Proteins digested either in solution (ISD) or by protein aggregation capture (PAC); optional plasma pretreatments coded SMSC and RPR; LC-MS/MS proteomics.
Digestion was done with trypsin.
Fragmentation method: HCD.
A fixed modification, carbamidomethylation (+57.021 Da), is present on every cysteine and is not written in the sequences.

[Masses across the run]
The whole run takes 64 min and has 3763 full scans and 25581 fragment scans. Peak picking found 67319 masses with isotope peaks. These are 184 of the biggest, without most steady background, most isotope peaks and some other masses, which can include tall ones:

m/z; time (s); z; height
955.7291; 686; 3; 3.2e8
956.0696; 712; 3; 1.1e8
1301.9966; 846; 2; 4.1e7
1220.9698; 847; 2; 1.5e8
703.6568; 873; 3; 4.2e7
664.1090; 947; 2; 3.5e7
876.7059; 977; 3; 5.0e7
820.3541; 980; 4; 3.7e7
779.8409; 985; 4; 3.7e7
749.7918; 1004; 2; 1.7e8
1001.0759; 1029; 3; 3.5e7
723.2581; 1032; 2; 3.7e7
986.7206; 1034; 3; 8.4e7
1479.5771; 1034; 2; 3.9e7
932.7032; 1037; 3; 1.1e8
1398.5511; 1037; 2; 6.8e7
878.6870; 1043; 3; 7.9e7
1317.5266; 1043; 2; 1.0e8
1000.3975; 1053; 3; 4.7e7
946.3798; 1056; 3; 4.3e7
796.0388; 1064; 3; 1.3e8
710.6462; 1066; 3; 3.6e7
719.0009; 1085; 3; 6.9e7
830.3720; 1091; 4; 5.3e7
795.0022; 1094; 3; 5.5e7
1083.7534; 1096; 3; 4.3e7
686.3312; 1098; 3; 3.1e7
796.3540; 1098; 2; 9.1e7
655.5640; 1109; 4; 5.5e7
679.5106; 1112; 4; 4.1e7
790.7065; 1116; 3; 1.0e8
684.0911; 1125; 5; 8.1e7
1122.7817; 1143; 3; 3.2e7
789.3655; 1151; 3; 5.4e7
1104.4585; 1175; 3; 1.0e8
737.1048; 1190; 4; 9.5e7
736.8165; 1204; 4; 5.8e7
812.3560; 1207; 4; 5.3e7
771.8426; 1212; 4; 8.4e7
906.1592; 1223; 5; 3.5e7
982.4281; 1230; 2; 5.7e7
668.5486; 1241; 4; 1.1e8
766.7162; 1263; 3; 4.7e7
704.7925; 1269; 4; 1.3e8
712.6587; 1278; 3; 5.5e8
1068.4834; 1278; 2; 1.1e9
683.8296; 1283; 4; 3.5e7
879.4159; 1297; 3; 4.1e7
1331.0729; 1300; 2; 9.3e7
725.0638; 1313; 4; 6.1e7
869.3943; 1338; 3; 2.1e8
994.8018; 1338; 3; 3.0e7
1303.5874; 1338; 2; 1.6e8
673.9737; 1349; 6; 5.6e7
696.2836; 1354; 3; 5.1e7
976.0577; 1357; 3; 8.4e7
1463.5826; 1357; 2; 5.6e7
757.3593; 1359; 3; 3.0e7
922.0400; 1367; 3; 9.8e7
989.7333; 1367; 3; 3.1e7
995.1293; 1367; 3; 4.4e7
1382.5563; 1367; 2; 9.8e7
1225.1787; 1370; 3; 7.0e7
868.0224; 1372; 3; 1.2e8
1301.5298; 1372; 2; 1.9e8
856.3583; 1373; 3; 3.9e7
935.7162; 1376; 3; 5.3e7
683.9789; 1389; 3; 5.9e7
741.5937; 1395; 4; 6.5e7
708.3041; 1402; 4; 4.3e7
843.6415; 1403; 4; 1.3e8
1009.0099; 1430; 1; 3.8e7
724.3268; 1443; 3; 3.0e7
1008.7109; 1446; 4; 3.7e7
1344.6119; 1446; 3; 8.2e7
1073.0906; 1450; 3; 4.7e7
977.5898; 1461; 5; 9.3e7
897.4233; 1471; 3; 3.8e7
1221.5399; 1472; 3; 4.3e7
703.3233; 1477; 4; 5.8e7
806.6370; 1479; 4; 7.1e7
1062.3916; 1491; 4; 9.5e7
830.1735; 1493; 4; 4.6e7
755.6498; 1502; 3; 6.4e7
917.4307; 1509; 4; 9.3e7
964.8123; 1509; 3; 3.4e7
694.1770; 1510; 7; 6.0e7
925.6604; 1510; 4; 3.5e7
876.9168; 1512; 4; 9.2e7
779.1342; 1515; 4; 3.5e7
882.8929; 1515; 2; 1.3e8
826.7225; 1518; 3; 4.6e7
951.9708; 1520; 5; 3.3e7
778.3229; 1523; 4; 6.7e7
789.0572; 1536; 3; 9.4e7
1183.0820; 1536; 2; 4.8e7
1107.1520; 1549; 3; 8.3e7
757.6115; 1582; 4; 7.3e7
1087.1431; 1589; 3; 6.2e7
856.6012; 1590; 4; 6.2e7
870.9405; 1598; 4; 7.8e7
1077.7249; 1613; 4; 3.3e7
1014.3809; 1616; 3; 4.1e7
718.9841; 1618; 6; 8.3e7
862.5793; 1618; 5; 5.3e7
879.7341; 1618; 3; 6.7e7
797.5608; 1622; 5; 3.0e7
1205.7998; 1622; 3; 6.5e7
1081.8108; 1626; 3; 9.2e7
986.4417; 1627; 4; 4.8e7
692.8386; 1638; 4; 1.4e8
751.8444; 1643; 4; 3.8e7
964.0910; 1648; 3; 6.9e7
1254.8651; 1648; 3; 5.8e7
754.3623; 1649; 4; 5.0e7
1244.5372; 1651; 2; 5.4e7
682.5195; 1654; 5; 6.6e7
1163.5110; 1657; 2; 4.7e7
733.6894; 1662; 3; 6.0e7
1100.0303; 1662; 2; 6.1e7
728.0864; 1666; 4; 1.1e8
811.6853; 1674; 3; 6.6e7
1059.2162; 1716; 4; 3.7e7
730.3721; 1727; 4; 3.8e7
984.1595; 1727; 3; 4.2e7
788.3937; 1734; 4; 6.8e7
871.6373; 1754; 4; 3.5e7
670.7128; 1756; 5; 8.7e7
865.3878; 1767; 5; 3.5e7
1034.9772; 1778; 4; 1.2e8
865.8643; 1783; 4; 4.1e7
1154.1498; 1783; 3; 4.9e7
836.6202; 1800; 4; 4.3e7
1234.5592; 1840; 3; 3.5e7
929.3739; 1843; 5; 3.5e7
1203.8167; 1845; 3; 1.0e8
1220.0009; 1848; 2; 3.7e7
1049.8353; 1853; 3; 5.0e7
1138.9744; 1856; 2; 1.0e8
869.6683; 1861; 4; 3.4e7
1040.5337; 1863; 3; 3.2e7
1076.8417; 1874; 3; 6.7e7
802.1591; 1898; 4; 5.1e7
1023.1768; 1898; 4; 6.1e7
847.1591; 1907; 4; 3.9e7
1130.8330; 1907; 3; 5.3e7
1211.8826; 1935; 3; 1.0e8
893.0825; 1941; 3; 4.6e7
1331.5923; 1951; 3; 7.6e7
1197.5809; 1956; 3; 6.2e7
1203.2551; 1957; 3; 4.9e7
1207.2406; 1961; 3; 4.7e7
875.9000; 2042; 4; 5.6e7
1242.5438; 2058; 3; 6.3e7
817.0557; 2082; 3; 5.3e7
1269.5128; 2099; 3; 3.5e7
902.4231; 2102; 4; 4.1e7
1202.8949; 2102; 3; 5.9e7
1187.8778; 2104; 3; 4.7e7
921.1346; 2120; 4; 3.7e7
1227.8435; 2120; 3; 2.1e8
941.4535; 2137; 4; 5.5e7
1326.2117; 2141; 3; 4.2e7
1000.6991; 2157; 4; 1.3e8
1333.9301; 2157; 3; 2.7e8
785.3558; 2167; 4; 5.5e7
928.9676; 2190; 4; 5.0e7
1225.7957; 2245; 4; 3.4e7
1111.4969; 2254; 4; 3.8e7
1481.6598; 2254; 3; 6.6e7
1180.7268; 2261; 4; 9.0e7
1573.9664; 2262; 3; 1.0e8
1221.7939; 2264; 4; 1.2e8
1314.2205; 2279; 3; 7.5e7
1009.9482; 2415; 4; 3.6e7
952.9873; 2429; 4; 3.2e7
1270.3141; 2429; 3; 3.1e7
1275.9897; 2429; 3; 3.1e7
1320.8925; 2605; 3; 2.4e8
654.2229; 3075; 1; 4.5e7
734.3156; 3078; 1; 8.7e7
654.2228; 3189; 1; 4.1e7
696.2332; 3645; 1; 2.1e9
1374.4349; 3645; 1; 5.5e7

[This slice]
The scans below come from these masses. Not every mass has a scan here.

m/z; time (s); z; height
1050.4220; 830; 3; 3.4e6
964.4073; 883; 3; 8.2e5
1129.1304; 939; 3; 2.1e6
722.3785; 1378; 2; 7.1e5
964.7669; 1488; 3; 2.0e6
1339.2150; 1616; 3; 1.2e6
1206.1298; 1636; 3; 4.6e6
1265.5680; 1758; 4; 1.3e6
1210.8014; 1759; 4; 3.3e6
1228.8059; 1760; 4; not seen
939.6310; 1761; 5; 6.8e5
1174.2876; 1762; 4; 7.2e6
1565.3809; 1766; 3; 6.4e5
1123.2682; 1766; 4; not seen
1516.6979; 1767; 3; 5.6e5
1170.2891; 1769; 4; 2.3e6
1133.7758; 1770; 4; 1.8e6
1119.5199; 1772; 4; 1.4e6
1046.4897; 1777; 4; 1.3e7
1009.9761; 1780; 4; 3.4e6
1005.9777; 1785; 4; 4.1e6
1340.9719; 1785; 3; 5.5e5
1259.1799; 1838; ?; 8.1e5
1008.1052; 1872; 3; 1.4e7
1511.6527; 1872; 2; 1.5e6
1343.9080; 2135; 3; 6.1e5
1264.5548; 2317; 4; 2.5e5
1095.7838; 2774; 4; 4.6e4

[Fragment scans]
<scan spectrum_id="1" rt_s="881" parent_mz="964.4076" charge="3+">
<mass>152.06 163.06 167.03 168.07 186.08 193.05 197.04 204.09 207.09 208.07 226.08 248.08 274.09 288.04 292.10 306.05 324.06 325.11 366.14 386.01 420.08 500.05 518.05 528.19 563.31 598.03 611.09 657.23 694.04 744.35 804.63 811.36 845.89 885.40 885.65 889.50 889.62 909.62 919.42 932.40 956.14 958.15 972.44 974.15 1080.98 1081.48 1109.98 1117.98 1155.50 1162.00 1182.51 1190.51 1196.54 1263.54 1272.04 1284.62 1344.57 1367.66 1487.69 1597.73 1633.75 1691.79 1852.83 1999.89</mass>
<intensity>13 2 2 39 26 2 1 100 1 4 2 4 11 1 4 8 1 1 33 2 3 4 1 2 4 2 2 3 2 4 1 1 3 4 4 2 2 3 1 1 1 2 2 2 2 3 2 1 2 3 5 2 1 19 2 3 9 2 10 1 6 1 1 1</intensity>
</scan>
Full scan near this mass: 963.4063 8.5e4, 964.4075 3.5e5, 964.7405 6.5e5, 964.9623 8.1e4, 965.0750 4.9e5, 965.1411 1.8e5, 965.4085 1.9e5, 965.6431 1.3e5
Interpreted peaks: none made
Proposed peptides: no peptide assigned

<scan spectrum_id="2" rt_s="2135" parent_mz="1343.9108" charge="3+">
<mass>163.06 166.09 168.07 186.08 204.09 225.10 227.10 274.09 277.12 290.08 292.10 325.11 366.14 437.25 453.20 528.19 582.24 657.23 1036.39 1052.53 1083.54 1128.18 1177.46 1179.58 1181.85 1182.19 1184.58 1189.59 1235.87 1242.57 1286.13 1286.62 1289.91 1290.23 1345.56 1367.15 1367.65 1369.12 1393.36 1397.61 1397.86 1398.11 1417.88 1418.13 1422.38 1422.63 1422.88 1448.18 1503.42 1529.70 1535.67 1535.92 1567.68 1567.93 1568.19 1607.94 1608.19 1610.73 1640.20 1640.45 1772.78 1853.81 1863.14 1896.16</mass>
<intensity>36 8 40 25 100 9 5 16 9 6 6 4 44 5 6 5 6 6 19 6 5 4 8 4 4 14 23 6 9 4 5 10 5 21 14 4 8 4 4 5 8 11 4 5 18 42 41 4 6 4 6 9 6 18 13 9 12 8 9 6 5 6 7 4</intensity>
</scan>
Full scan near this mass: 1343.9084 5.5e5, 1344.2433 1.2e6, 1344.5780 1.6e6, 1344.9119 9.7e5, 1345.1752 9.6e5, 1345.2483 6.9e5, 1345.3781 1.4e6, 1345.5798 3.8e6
Interpreted peaks: 225.10 = b2+ +HS | 437.25 = b4+ +VL | 1052.53 = b9+ | 1189.59 = b10+ +H | 168.07 = HexNAc-2H2O | 186.08 = HexNAc-H2O | 204.09 = HexNAc | 366.14 = HexHexNAc | 528.19 = Hex2HexNAc | 1184.58 = Y1++ | 1286.13 = Y2++ | 1367.15 = Y3++ | 1448.18 = Y4++ | 1286.62 = Y2++ isotope | 1367.65 = Y3++ isotope
Proposed peptides:
1. HSVLWNAMIHPLCNMTLK plus an N-glycan near 1865 Da; its composition is open (0.90)

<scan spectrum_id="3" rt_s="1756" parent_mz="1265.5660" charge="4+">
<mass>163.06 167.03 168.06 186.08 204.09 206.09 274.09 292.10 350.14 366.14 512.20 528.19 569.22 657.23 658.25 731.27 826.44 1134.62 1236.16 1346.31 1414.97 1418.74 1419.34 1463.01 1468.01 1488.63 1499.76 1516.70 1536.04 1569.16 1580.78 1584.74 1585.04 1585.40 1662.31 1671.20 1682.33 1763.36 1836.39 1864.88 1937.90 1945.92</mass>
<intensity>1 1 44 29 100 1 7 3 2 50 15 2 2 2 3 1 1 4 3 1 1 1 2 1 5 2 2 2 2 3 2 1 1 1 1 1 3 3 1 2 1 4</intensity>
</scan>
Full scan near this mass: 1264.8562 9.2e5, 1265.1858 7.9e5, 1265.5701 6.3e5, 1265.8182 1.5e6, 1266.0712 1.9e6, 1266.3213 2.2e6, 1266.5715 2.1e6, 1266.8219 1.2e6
Interpreted peaks: none made
Proposed peptides: no confident match

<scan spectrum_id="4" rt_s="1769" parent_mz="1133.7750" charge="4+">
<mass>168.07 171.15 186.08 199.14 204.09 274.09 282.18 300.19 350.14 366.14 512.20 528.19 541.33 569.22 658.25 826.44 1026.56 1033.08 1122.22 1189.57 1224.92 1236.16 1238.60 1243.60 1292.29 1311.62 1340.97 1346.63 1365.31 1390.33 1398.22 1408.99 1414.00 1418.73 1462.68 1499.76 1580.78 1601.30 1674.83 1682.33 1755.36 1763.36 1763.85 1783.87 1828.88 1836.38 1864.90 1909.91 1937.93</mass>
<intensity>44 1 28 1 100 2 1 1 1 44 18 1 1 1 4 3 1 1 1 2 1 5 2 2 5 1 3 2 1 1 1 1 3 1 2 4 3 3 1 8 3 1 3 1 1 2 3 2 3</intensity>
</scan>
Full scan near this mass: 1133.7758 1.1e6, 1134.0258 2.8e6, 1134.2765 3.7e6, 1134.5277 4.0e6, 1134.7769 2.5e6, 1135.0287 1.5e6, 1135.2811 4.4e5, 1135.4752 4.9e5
Interpreted peaks: 826.44 = y7+ | 1026.56 = y9+ +SI | 199.14 = b2+ +VV | 300.19 = b3+ +T | 541.33 = b6+ +VAA | 282.18 = b3-H2O+ | 171.15 = a2+ | 168.07 = HexNAc-2H2O | 186.08 = HexNAc-H2O | 204.09 = HexNAc | 366.14 = HexHexNAc | 512.20 = HexHexNAcFuc | 528.19 = Hex2HexNAc | 1033.08 = Y0++ | 1236.16 = Y2++ | 1398.22 = Y4++
Proposed peptides:
1. VVTVAALGTNISIHKDEIGK with an N-glycan of about 2467 Da, composition not settled (0.90)

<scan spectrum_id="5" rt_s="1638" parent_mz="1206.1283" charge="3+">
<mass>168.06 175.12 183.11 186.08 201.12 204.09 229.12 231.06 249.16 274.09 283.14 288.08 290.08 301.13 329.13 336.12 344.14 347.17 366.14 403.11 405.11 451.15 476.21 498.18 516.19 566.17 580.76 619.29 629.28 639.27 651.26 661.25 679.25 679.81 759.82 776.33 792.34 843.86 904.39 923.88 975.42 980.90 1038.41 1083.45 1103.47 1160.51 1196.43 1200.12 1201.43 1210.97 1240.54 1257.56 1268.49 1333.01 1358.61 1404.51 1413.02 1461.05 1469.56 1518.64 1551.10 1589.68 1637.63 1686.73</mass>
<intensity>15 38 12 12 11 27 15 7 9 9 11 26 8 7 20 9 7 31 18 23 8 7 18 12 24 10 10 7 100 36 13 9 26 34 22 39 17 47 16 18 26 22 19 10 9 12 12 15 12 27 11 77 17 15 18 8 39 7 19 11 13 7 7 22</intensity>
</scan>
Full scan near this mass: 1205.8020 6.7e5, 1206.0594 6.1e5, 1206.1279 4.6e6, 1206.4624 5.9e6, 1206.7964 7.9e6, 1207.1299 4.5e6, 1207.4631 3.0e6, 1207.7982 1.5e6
Interpreted peaks: 175.12 = y1+ +R | 347.17 = y3+ +GD | 476.21 = y4+ +E | 639.27 = y5+ +Y | 776.33 = y6+ +H | 904.39 = y7+ +Q | 975.42 = y8+ +A | 1103.47 = y9+ +Q | 1160.51 = y10+ +G | 580.76 = y10++ | 1257.56 = y11+ +P | 629.28 = y11++ | 1358.61 = y12+ +T | 679.81 = y12++ | 1518.64 = y13+ +C | 759.82 = y13++ | 1589.68 = y14+ +A | 1686.73 = y15+ +P | 843.86 = y15++ | 923.88 = y16++ +C | 980.90 = y17++ +N | 1038.41 = y18++ +N(+0.98) | 1210.97 = y21++ +GCQ | 1268.49 = y22++ +D | 1333.01 = y23++ +E | 1413.02 = y24++ +C | 1469.56 = y25++ +L | 1551.10 = y26++ +Y | 229.12 = b2+ +LD | 344.14 = b3+ +D | 516.19 = b5+ +GD | 679.25 = b6+ +Y | 792.34 = b7+ +L | 1196.43 = b10+ +CED | 1240.54 = y11-NH3+ | 1404.51 = y24-NH3++ | 1461.05 = y25-NH3++ | 498.18 = b5-H2O+ | 661.25 = b6-H2O+ | 201.12 = a2+ | 651.26 = a6+ | 1200.12 = parent-H2O+++ | 231.06 = int. DD | 283.14 = int. PGQ | 288.08 = int. DDG | 290.08 = int. CE | 301.13 = int. HY | 329.13 = int. CPA | 336.12 = int. GDY | 403.11 = int. DDGD | 405.11 = int. CED | 451.15 = int. DGDY | 619.29 = int. PGQAQH
Proposed peptides:
1. LDDGDYLCEDGCQN(+0.98)NCPACTPGQAQHYEGDR (0.85)
2. LDDGDYLCEDGCQNN(+0.98)CPACTPGQAQHYEGDR (0.10)

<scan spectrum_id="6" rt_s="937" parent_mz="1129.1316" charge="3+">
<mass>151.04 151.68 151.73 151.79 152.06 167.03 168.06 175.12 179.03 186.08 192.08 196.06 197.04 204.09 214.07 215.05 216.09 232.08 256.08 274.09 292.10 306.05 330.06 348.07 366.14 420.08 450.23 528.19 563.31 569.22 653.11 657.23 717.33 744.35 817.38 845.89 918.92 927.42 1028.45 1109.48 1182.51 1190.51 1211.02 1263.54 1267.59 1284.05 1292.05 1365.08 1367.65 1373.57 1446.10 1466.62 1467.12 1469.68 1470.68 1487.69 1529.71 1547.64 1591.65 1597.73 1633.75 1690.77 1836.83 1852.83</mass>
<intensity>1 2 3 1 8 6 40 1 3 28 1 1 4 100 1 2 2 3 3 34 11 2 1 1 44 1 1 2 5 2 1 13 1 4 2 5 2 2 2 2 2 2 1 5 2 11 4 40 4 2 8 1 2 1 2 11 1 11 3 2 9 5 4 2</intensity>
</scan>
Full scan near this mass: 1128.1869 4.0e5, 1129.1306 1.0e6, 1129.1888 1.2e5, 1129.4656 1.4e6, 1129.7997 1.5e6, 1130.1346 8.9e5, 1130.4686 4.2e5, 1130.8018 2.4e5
Interpreted peaks: 175.12 = y1+ +R | 450.23 = y4+ +SST | 563.31 = y5+ +I | 817.38 = b7-H2O+ | 168.06 = HexNAc-2H2O | 186.08 = HexNAc-H2O | 204.09 = HexNAc | 274.09 = NeuAc-H2O | 292.10 = NeuAc | 366.14 = HexHexNAc | 528.19 = Hex2HexNAc | 657.23 = HexHexNAcNeuAc | 744.35 = Y1++ | 845.89 = Y2++ | 918.92 = Y2+Fuc++ | 1487.69 = Y1+ | 1633.75 = Y1+Fuc+ | 1690.77 = Y2+ | 1836.83 = Y2+Fuc+ | 1852.83 = Y3+
Proposed peptides:
1. YKN(+2100.76)NSDISSTR (0.90)

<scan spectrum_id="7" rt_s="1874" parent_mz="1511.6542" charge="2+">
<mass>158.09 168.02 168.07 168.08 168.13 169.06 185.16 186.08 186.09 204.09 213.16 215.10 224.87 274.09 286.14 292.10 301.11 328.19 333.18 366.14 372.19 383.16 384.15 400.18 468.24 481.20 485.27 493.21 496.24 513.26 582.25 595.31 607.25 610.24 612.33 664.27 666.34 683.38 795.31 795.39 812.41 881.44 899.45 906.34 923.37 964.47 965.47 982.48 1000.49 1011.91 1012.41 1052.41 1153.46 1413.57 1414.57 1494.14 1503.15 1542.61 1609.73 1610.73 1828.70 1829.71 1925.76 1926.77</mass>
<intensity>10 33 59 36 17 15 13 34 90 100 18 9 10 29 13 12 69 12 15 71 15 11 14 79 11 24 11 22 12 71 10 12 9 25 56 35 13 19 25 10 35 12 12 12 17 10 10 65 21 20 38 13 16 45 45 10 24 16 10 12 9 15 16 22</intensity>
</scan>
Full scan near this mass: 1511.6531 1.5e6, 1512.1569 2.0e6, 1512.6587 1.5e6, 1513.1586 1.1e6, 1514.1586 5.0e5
Interpreted peaks: 333.18 = y3+ +GEK | 493.21 = y4+ +C | 607.25 = y5+ +N | 664.27 = y6+ +G | 795.31 = y7+ +M | 923.37 = y8+ +Q | 1052.41 = y9+ +E | 1153.46 = y10+ +T | 1413.57 = y12+ +PY | 1542.61 = y13+ +E | 1828.70 = y16+ +GND | 1925.76 = y17+ +P | 1011.91 = y18++ +P | 186.09 = b2+ +NA | 301.11 = b3+ +D | 400.18 = b4+ +V | 513.26 = b5+ +L | 612.33 = b6+ +V | 812.41 = b8+ +AE | 899.45 = b9+ +S | 1000.49 = b10+ +T | 1609.73 = b16+ | 906.34 = y8-NH3+ | 168.08 = b2-H2O+ | 169.06 = b2-NH3+ | 383.16 = b4-NH3+ | 496.24 = b5-NH3+ | 595.31 = b6-NH3+ | 666.34 = b7-NH3+ | 795.39 = b8-NH3+ | 881.44 = b9-H2O+ | 982.48 = b10-H2O+ | 158.09 = a2+ | 372.19 = a4+ | 485.27 = a5+ | 1503.15 = parent-NH3++ | 185.16 = int. VL-CO | 213.16 = int. VL | 215.10 = int. DV | 286.14 = int. ADV | 328.19 = int. DVL | 384.15 = int. PGND | 481.20 = int. PPGND | 610.24 = int. PPGNDE | 1012.41 = y18++ isotope | 1414.57 = y12+ isotope | 1610.73 = b16+ isotope | 1829.71 = y16+ isotope | 1926.77 = y17+ isotope
Proposed peptides:
1. NADVLVAESTPPGNDEPYTEQMGNCGEK (0.99)

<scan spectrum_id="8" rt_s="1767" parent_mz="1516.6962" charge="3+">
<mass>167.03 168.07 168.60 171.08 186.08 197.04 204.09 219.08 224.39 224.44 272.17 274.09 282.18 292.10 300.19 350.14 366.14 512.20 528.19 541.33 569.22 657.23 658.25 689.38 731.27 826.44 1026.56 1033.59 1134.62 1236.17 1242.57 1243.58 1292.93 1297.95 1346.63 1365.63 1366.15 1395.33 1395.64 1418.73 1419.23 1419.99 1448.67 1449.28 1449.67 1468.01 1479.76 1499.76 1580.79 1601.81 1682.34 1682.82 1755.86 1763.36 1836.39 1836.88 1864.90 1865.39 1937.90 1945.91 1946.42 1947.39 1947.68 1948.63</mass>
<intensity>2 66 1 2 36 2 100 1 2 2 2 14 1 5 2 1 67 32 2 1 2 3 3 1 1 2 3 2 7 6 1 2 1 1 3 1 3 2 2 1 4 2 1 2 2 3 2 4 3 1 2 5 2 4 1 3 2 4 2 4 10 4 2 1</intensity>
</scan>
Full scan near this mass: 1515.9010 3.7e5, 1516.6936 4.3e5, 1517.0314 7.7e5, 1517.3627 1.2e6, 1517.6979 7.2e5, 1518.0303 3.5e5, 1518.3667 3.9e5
Interpreted peaks: 689.38 = y6+ | 826.44 = y7+ +H | 1026.56 = y9+ +SI | 300.19 = b3+ +VVT | 541.33 = b6+ +VAA | 282.18 = b3-H2O+ | 168.07 = HexNAc-2H2O | 186.08 = HexNAc-H2O | 204.09 = HexNAc | 366.14 = HexHexNAc | 512.20 = HexHexNAcFuc | 528.19 = Hex2HexNAc | 1134.62 = Y1++ | 1236.17 = Y2++
Proposed peptides:
1. VVTVAALGTNISIHKDEIGK carrying about 2483 Da of N-glycan of unsettled composition (0.90)

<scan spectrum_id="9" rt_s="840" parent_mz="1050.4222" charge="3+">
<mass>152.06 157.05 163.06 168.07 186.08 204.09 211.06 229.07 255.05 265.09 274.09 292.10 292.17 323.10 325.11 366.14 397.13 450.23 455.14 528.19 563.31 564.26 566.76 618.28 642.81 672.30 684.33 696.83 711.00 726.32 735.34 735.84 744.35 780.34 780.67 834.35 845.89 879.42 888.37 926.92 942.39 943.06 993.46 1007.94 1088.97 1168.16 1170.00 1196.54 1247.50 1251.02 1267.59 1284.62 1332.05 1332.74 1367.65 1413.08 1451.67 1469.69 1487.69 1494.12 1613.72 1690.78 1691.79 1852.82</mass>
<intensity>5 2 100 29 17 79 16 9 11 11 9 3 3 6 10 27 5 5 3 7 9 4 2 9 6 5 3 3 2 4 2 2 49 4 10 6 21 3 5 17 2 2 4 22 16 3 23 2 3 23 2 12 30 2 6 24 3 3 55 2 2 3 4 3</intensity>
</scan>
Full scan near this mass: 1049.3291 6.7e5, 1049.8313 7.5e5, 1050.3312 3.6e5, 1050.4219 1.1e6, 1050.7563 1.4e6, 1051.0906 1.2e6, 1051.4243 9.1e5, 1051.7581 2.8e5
Interpreted peaks: 450.23 = y4+ | 563.31 = y5+ +I | 879.42 = y8+ +NSD | 993.46 = y9+ +N | 292.17 = b2+ +YK | 168.07 = HexNAc-2H2O | 186.08 = HexNAc-H2O | 204.09 = HexNAc | 366.14 = HexHexNAc | 528.19 = Hex2HexNAc | 564.26 = Y2+++ | 618.28 = Y3+++ | 642.81 = Y0++ | 672.30 = Y4+++ | 726.32 = Y5+++ | 744.35 = Y1++ | 845.89 = Y2++ | 926.92 = Y3++ | 1007.94 = Y4++ | 1088.97 = Y5++ | 1284.62 = Y0+ | 1487.69 = Y1+ | 1690.78 = Y2+ | 1852.82 = Y3+ | 1691.79 = Y2+ isotope
Proposed peptides:
1. YKNNSDISSTR plus an N-glycan near 1865 Da; its composition is open (0.90)

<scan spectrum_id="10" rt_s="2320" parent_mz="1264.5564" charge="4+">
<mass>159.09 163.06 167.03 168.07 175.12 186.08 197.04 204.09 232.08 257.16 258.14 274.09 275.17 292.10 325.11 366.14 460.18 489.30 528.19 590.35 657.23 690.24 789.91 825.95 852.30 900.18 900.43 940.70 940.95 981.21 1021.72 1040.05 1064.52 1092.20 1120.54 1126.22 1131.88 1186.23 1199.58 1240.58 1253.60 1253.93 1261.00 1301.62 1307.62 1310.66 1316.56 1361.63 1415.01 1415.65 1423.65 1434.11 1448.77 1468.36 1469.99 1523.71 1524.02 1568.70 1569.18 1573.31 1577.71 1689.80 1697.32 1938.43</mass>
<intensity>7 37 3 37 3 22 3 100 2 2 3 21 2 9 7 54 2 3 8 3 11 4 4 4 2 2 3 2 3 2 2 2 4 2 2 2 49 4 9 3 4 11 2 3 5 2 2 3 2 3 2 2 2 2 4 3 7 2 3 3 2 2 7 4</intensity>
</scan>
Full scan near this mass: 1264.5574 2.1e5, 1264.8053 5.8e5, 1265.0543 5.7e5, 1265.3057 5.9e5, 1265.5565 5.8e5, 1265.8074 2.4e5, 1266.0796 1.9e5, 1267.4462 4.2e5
Interpreted peaks: none made
Proposed peptides: unknown

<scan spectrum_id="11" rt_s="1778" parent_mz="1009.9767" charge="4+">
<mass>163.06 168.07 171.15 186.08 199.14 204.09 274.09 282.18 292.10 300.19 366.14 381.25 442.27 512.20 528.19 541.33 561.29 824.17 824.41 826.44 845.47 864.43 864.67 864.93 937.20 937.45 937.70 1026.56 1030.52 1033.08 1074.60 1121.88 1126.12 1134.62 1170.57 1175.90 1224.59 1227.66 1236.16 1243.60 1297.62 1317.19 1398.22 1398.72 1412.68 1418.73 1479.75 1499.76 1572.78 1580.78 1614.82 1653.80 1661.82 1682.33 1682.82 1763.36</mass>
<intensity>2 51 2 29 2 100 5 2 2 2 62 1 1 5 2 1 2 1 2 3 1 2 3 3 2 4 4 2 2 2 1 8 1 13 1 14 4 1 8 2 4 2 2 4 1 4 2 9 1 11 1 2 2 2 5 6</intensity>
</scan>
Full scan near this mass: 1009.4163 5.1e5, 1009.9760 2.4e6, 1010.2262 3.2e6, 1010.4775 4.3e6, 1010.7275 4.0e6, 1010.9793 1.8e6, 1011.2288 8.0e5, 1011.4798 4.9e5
Interpreted peaks: 561.29 = y5+ | 826.44 = y7+ +HK | 1026.56 = y9+ +SI | 199.14 = b2+ +VV | 300.19 = b3+ +T | 541.33 = b6+ +VAA | 282.18 = b3-H2O+ | 381.25 = b4-H2O+ | 171.15 = a2+ | 168.07 = HexNAc-2H2O | 186.08 = HexNAc-H2O | 204.09 = HexNAc | 366.14 = HexHexNAc | 512.20 = HexHexNAcFuc | 528.19 = Hex2HexNAc | 1033.08 = Y0++ | 1134.62 = Y1++ | 1236.16 = Y2++ | 1317.19 = Y3++ | 1398.22 = Y4++ | 1398.72 = Y4++ isotope
Proposed peptides:
1. VVTVAALGTNISIHKDEIGK plus an N-glycan near 1972 Da; its composition is open (0.90)

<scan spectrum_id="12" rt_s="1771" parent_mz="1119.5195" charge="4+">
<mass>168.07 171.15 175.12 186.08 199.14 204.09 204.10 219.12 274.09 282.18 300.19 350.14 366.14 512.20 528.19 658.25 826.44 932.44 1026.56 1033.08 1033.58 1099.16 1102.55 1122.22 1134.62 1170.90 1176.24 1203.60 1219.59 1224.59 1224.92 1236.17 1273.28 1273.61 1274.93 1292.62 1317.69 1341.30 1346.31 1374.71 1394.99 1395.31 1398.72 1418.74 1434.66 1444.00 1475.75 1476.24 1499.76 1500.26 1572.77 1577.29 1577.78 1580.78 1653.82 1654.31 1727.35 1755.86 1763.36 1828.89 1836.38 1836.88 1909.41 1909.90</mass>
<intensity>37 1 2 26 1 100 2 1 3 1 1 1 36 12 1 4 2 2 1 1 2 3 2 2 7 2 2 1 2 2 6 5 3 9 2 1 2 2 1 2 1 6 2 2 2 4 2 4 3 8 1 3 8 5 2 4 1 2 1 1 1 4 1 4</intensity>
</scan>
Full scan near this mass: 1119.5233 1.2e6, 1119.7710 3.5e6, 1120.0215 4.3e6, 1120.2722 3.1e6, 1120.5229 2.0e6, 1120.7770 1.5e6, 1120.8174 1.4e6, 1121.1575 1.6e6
Interpreted peaks: 826.44 = y7+ | 1026.56 = y9+ +SI | 199.14 = b2+ +VV | 300.19 = b3+ +T | 282.18 = b3-H2O+ | 171.15 = a2+ | 168.07 = HexNAc-2H2O | 186.08 = HexNAc-H2O | 204.09 = HexNAc | 274.09 = NeuAc-H2O | 366.14 = HexHexNAc | 512.20 = HexHexNAcFuc | 528.19 = Hex2HexNAc | 1033.08 = Y0++ | 1134.62 = Y1++ | 1236.17 = Y2++ | 1033.58 = Y0++ isotope
Proposed peptides:
1. VVTVAALGTNISIHKDEIGK plus an N-glycan near 2409 Da; its composition is open, taking the precursor as the M+1 isotope peak (0.90)

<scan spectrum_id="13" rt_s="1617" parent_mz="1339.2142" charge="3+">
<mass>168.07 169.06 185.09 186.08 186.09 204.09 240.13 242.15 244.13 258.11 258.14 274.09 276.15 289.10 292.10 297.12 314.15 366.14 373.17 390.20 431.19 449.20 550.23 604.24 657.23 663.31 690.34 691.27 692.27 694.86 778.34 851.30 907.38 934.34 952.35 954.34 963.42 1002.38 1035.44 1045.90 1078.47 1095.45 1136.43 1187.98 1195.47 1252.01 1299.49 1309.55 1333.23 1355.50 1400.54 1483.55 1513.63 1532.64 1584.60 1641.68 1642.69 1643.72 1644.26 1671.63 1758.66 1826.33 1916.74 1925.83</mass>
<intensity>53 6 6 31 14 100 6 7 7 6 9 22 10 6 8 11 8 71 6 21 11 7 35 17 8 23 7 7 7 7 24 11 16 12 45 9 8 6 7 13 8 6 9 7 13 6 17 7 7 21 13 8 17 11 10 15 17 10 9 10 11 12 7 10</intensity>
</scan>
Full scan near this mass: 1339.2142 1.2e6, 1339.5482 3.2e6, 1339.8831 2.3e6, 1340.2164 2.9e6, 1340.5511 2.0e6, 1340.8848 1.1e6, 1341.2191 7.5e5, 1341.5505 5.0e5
Interpreted peaks: 276.15 = y2+ +EK | 390.20 = y3+ +N | 550.23 = y4+ +C | 663.31 = y5+ +L | 778.34 = y6+ +D | 907.38 = y7+ +E | 1035.44 = y8+ +Q | 1195.47 = y9+ +C | 1355.50 = y10+ +C | 1483.55 = y11+ +Q | 1584.60 = y12+ +T | 1671.63 = y13+ +S | 1758.66 = y14+ +S | 1916.74 = y16+ +GT | 1002.38 = y17++ +S | 1045.90 = y18++ +S | 1095.45 = y19++ +V | 1187.98 = y21++ +GQ | 1252.01 = y22++ +Q | 1532.64 = y27++ | 244.13 = b2+ +KD | 604.24 = b5+ +CAE | 691.27 = b6+ +S | 851.30 = b7+ +C | 952.35 = b8+ +T | 1136.43 = b10+ +PS | 1299.49 = b11+ +Y | 1400.54 = b12+ +T | 1513.63 = b13+ +L | 1641.68 = b14+ +Q | 1925.83 = b17+ +GQV | 963.42 = b17++ | 258.14 = y2-H2O+ | 373.17 = y3-NH3+ | 934.34 = b8-H2O+ | 692.27 = b12-NH3++ | 185.09 = int. PS | 186.09 = int. QG | 242.15 = int. LQ | 258.11 = int. QE | 289.10 = int. QC | 314.15 = int. QGQ | 449.20 = int. TPSY | 690.34 = int. PSYTLQ | 1642.69 = b14+ isotope
Proposed peptides:
1. KDCAESCTPSYTLQGQVSSGTSSTQCCQEDLCNEK (0.99)

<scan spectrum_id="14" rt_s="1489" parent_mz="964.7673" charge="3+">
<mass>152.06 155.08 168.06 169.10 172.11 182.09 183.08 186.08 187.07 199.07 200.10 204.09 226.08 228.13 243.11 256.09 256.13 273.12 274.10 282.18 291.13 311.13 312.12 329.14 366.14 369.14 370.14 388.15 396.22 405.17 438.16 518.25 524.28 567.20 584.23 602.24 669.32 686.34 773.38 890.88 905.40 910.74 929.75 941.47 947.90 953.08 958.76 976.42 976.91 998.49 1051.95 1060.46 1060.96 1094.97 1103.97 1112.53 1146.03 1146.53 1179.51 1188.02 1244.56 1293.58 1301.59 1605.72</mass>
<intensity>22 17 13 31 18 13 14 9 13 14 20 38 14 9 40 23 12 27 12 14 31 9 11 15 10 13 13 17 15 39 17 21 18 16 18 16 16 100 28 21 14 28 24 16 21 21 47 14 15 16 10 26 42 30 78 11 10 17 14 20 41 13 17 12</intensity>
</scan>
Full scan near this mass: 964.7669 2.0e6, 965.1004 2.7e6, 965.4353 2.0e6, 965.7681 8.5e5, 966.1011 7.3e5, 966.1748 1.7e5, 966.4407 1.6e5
Interpreted peaks: 291.13 = y3+ +QGS | 405.17 = y4+ +N | 518.25 = y5+ +L | 686.34 = y7+ +PA | 773.38 = y8+ +S | 941.47 = y10+ +PA | 998.49 = y11+ +G | 1112.53 = y12+ +N | 1146.03 = y24++ | 200.10 = b2+ +QA | 329.14 = b3+ +E | 602.24 = b6+ +GSE | 890.88 = b18++ | 947.90 = b19++ +N | 976.42 = b20++ +G | 1060.46 = b22++ +PA | 1103.97 = b23++ +S | 1188.02 = b25++ +PA | 1244.56 = b26++ +L | 1301.59 = b27++ +N | 273.12 = y3-H2O+ | 274.10 = y3-NH3+ | 388.15 = y4-NH3+ | 669.32 = y7-NH3+ | 182.09 = b2-H2O+ | 183.08 = b2-NH3+ | 311.13 = b3-H2O+ | 312.12 = b3-NH3+ | 369.14 = b4-NH3+ | 584.23 = b6-H2O+ | 1051.95 = b22-NH3++ | 1094.97 = b23-H2O++ | 1179.51 = b25-NH3++ | 172.11 = a2+ | 958.76 = parent-H2O+++ | 155.08 = int. GP | 169.10 = int. PA | 187.07 = int. EG | 228.13 = int. LN | 243.11 = int. NQ | 256.13 = int. PAS | 282.18 = int. PAL | 396.22 = int. PALN | 524.28 = int. PALNQ | 1060.96 = b22++ isotope | 1146.53 = y24++ isotope
Proposed peptides:
1. QAEGSEPTSGTEGPEHSVNGPASPALNQGS (0.90)

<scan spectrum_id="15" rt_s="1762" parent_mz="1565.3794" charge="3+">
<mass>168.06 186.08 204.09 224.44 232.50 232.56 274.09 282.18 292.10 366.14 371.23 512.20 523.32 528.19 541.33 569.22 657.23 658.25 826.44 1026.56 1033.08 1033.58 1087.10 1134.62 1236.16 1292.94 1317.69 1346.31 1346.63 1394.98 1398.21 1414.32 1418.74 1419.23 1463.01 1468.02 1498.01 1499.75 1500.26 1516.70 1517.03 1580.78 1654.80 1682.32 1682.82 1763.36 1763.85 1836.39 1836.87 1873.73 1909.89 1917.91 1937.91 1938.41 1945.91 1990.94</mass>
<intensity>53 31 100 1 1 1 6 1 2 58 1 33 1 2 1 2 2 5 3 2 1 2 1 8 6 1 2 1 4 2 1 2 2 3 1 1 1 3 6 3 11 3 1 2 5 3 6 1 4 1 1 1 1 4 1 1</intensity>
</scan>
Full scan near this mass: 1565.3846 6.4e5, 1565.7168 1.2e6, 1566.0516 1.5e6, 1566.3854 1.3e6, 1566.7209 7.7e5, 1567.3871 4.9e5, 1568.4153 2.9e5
Interpreted peaks: none made
Proposed peptides: not identified

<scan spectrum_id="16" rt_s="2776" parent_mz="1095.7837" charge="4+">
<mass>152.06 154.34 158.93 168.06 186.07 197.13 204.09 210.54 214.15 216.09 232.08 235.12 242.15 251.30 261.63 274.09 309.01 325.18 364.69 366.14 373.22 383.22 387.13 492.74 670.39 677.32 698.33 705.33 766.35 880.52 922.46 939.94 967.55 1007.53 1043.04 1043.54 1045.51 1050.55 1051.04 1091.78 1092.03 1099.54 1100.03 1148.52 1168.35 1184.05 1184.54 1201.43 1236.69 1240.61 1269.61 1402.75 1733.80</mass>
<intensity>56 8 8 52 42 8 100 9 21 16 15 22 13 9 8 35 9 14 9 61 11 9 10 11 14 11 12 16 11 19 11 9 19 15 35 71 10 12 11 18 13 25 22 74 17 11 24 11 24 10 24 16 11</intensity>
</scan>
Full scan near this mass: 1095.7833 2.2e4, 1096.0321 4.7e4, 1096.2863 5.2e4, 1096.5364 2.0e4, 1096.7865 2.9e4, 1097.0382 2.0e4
Interpreted peaks: 373.22 = y3+ +PTR | 670.39 = y6+ +PLS | 880.52 = y8+ +PL | 967.55 = y9+ +S | 1236.69 = y12+ +PTA | 1148.52 = y21++ | 1184.05 = y22++ +A | 1240.61 = y23++ +L | 1269.61 = y35+++ | 242.15 = b2+ +QL | 922.46 = b16++ | 1007.53 = b18++ +GL | 1043.04 = b19++ +A | 1402.75 = y14-H3PO4+ | 1099.54 = y21-H3PO4++ | 325.18 = b3-H2O+ | 214.15 = a2+ | 387.13 = int. CPE | 705.33 = int. PHNVQE | 1043.54 = b19++ isotope | 1184.54 = y22++ isotope
Proposed peptides:
1. QLTACPELPHNVQEILGLAPPAEPHS(+79.97)PS(+79.97)PTASPLPLSPTR (0.80)

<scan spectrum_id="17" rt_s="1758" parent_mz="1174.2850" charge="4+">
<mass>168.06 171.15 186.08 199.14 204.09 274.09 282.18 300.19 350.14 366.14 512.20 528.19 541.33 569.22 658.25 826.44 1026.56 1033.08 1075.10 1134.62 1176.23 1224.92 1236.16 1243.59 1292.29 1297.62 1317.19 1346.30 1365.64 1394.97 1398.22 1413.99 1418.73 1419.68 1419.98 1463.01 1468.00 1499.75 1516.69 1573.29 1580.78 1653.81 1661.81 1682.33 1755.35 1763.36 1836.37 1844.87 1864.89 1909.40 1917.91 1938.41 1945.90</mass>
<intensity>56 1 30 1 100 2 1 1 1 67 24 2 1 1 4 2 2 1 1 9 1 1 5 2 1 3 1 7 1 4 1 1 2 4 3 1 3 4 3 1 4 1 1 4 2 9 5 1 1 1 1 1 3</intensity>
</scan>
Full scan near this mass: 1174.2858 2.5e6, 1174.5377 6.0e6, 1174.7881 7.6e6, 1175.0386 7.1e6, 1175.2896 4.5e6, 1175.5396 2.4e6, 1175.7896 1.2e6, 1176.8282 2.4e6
Interpreted peaks: 826.44 = y7+ | 1026.56 = y9+ +SI | 199.14 = b2+ +VV | 300.19 = b3+ +T | 541.33 = b6+ +VAA | 282.18 = b3-H2O+ | 171.15 = a2+ | 168.06 = HexNAc-2H2O | 186.08 = HexNAc-H2O | 204.09 = HexNAc | 366.14 = HexHexNAc | 512.20 = HexHexNAcFuc | 528.19 = Hex2HexNAc | 1033.08 = Y0++ | 1134.62 = Y1++ | 1236.16 = Y2++ | 1317.19 = Y3++ | 1398.22 = Y4++
Proposed peptides:
1. VVTVAALGTNISIHKDEIGK, glycosylated (about 2629 Da of glycan, composition uncertain) (0.90)

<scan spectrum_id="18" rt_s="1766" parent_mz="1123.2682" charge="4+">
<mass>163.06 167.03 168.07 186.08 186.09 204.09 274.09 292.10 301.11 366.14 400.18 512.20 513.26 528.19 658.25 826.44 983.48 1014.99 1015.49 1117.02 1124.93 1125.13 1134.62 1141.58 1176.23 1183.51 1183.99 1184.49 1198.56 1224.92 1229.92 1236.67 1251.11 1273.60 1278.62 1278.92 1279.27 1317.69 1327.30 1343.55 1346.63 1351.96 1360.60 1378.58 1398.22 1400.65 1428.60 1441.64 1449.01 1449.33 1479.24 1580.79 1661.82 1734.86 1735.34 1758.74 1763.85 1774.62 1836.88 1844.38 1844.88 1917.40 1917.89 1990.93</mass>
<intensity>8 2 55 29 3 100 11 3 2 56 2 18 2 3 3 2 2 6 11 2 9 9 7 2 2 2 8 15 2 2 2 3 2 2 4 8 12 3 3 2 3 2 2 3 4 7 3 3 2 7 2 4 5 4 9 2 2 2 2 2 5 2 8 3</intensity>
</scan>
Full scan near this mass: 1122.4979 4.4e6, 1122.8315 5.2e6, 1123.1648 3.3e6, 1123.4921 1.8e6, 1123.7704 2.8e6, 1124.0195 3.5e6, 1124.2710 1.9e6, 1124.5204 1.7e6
Interpreted peaks: none made
Proposed peptides: unidentified

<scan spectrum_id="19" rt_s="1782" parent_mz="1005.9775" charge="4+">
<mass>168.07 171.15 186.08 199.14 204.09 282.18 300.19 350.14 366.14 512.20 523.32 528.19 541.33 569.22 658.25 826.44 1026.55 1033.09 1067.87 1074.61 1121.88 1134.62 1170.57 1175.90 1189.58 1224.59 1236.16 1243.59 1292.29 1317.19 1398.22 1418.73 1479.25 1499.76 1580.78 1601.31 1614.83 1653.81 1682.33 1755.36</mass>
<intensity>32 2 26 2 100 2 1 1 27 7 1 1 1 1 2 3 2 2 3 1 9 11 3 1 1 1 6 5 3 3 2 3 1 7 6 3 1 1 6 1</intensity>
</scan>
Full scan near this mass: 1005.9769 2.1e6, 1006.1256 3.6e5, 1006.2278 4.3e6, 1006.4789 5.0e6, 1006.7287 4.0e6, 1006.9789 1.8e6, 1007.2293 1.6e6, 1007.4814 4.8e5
Interpreted peaks: 826.44 = y7+ | 1026.55 = y9+ +SI | 199.14 = b2+ +VV | 300.19 = b3+ +T | 541.33 = b6+ +VAA | 282.18 = b3-H2O+ | 523.32 = b6-H2O+ | 171.15 = a2+ | 168.07 = HexNAc-2H2O | 186.08 = HexNAc-H2O | 204.09 = HexNAc | 366.14 = HexHexNAc | 512.20 = HexHexNAcFuc | 528.19 = Hex2HexNAc | 1033.09 = Y0++ | 1134.62 = Y1++ | 1236.16 = Y2++ | 1317.19 = Y3++ | 1398.22 = Y4++ | 1479.25 = Y5++
Proposed peptides:
1. VVTVAALGTNISIHKDEIGK carrying about 1956 Da of N-glycan of unsettled composition (0.90)

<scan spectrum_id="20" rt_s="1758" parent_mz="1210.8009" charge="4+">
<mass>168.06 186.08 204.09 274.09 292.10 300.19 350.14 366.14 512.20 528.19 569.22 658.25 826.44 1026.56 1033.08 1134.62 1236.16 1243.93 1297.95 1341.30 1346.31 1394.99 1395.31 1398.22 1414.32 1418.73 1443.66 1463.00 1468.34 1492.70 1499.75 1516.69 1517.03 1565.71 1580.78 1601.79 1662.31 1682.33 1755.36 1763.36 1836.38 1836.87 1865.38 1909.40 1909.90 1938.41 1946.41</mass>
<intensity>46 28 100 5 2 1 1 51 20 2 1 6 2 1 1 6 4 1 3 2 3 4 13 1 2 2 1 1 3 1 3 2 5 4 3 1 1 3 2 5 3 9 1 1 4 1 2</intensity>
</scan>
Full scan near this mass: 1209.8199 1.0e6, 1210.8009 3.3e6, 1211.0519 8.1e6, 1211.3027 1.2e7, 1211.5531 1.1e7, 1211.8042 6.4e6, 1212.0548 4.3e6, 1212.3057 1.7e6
Interpreted peaks: none made
Proposed peptides: unknown

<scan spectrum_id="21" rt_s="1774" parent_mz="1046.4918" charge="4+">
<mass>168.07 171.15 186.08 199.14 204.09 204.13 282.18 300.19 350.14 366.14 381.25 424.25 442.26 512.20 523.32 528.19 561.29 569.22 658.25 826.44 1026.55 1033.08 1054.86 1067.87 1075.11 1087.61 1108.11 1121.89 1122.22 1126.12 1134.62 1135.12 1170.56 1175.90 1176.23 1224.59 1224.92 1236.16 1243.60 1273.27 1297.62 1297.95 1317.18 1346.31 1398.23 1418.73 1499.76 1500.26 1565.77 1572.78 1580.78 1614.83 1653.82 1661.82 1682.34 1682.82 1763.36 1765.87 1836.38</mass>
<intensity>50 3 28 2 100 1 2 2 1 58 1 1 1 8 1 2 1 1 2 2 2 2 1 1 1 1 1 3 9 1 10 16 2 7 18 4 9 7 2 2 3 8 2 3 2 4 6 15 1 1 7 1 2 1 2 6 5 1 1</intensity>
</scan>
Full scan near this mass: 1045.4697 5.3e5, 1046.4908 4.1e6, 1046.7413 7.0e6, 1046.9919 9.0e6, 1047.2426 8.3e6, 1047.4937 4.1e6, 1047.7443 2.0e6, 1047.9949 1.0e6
Interpreted peaks: 204.13 = y2+ +GK | 561.29 = y5+ +DEI | 826.44 = y7+ +HK | 1026.55 = y9+ +SI | 199.14 = b2+ +VV | 300.19 = b3+ +T | 282.18 = b3-H2O+ | 381.25 = b4-H2O+ | 523.32 = b6-H2O+ | 171.15 = a2+ | 168.07 = HexNAc-2H2O | 186.08 = HexNAc-H2O | 204.09 = HexNAc | 366.14 = HexHexNAc | 512.20 = HexHexNAcFuc | 528.19 = Hex2HexNAc | 1033.08 = Y0++ | 1134.62 = Y1++ | 1236.16 = Y2++ | 1317.18 = Y3++ | 1135.12 = Y1++ isotope
Proposed peptides:
1. VVTVAALGTNISIHKDEIGK carrying about 2118 Da of N-glycan of unsettled composition (0.90)

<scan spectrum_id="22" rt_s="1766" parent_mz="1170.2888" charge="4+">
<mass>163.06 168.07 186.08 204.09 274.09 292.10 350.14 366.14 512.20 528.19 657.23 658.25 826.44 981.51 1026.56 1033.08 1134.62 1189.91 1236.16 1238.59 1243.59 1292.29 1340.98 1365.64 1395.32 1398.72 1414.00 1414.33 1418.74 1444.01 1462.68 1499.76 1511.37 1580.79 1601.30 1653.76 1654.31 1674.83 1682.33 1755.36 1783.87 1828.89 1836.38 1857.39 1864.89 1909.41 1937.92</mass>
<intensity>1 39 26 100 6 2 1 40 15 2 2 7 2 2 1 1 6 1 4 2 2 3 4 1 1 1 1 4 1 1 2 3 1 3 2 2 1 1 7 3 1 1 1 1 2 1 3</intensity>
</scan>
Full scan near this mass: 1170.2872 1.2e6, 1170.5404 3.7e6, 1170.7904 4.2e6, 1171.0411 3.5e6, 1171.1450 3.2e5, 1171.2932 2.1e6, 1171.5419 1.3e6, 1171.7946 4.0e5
Interpreted peaks: none made
Proposed peptides: none found

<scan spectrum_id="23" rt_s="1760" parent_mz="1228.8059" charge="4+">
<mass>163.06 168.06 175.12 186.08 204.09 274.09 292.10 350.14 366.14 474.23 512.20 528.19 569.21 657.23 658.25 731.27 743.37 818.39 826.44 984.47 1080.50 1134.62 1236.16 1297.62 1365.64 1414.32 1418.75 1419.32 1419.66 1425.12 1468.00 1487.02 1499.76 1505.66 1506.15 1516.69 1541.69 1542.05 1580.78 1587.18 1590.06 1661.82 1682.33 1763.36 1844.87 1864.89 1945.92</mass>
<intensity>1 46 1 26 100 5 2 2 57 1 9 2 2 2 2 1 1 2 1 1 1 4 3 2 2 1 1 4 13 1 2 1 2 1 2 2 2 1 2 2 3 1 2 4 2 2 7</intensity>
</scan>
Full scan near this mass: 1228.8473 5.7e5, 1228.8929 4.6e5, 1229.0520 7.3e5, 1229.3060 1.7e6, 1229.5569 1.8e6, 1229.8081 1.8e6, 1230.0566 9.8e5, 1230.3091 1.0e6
Interpreted peaks: none made
Proposed peptides: unknown

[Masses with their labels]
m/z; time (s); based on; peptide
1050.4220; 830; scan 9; YKNNSDISSTR, glycosylated (about 1865 Da of glycan, composition uncertain)
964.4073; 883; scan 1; unassigned
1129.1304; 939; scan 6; YKN(+2100.76)NSDISSTR
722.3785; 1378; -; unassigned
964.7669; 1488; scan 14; QAEGSEPTSGTEGPEHSVNGPASPALNQGS
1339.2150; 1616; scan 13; KDCAESCTPSYTLQGQVSSGTSSTQCCQEDLCNEK
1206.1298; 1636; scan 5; LDDGDYLCEDGCQN(+0.98)NCPACTPGQAQHYEGDR (site uncertain)
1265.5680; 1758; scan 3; unassigned
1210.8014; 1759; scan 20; unassigned
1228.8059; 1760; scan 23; unassigned
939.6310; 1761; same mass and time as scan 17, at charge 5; VVTVAALGTNISIHKDEIGK plus an N-glycan near 2629 Da; its composition is open
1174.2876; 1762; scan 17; VVTVAALGTNISIHKDEIGK carrying about 2629 Da of N-glycan of unsettled composition
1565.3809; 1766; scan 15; unassigned
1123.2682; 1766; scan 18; unassigned
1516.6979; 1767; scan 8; VVTVAALGTNISIHKDEIGK carrying about 2483 Da of N-glycan of unsettled composition
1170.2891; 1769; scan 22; unassigned
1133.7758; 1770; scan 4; VVTVAALGTNISIHKDEIGK plus an N-glycan near 2467 Da; its composition is open
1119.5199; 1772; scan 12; VVTVAALGTNISIHKDEIGK plus an N-glycan near 2409 Da; its composition is open, taking the precursor as the M+1 isotope peak
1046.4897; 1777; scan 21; VVTVAALGTNISIHKDEIGK, glycosylated (about 2118 Da of glycan, composition uncertain)
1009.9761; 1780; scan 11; VVTVAALGTNISIHKDEIGK, glycosylated (about 1972 Da of glycan, composition uncertain)
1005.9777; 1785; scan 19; VVTVAALGTNISIHKDEIGK with an N-glycan of about 1956 Da, composition not settled
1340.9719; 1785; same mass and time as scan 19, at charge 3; VVTVAALGTNISIHKDEIGK plus an N-glycan near 1956 Da; its composition is open
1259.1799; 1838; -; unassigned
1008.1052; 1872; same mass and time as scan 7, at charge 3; NADVLVAESTPPGNDEPYTEQMGNCGEK
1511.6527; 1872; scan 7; NADVLVAESTPPGNDEPYTEQMGNCGEK
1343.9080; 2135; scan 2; HSVLWNAMIHPLCNMTLK plus an N-glycan near 1865 Da; its composition is open
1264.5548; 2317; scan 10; unassigned
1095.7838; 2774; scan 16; QLTACPELPHNVQEILGLAPPAEPHS(+79.97)PS(+79.97)PTASPLPLSPTR (uncertain)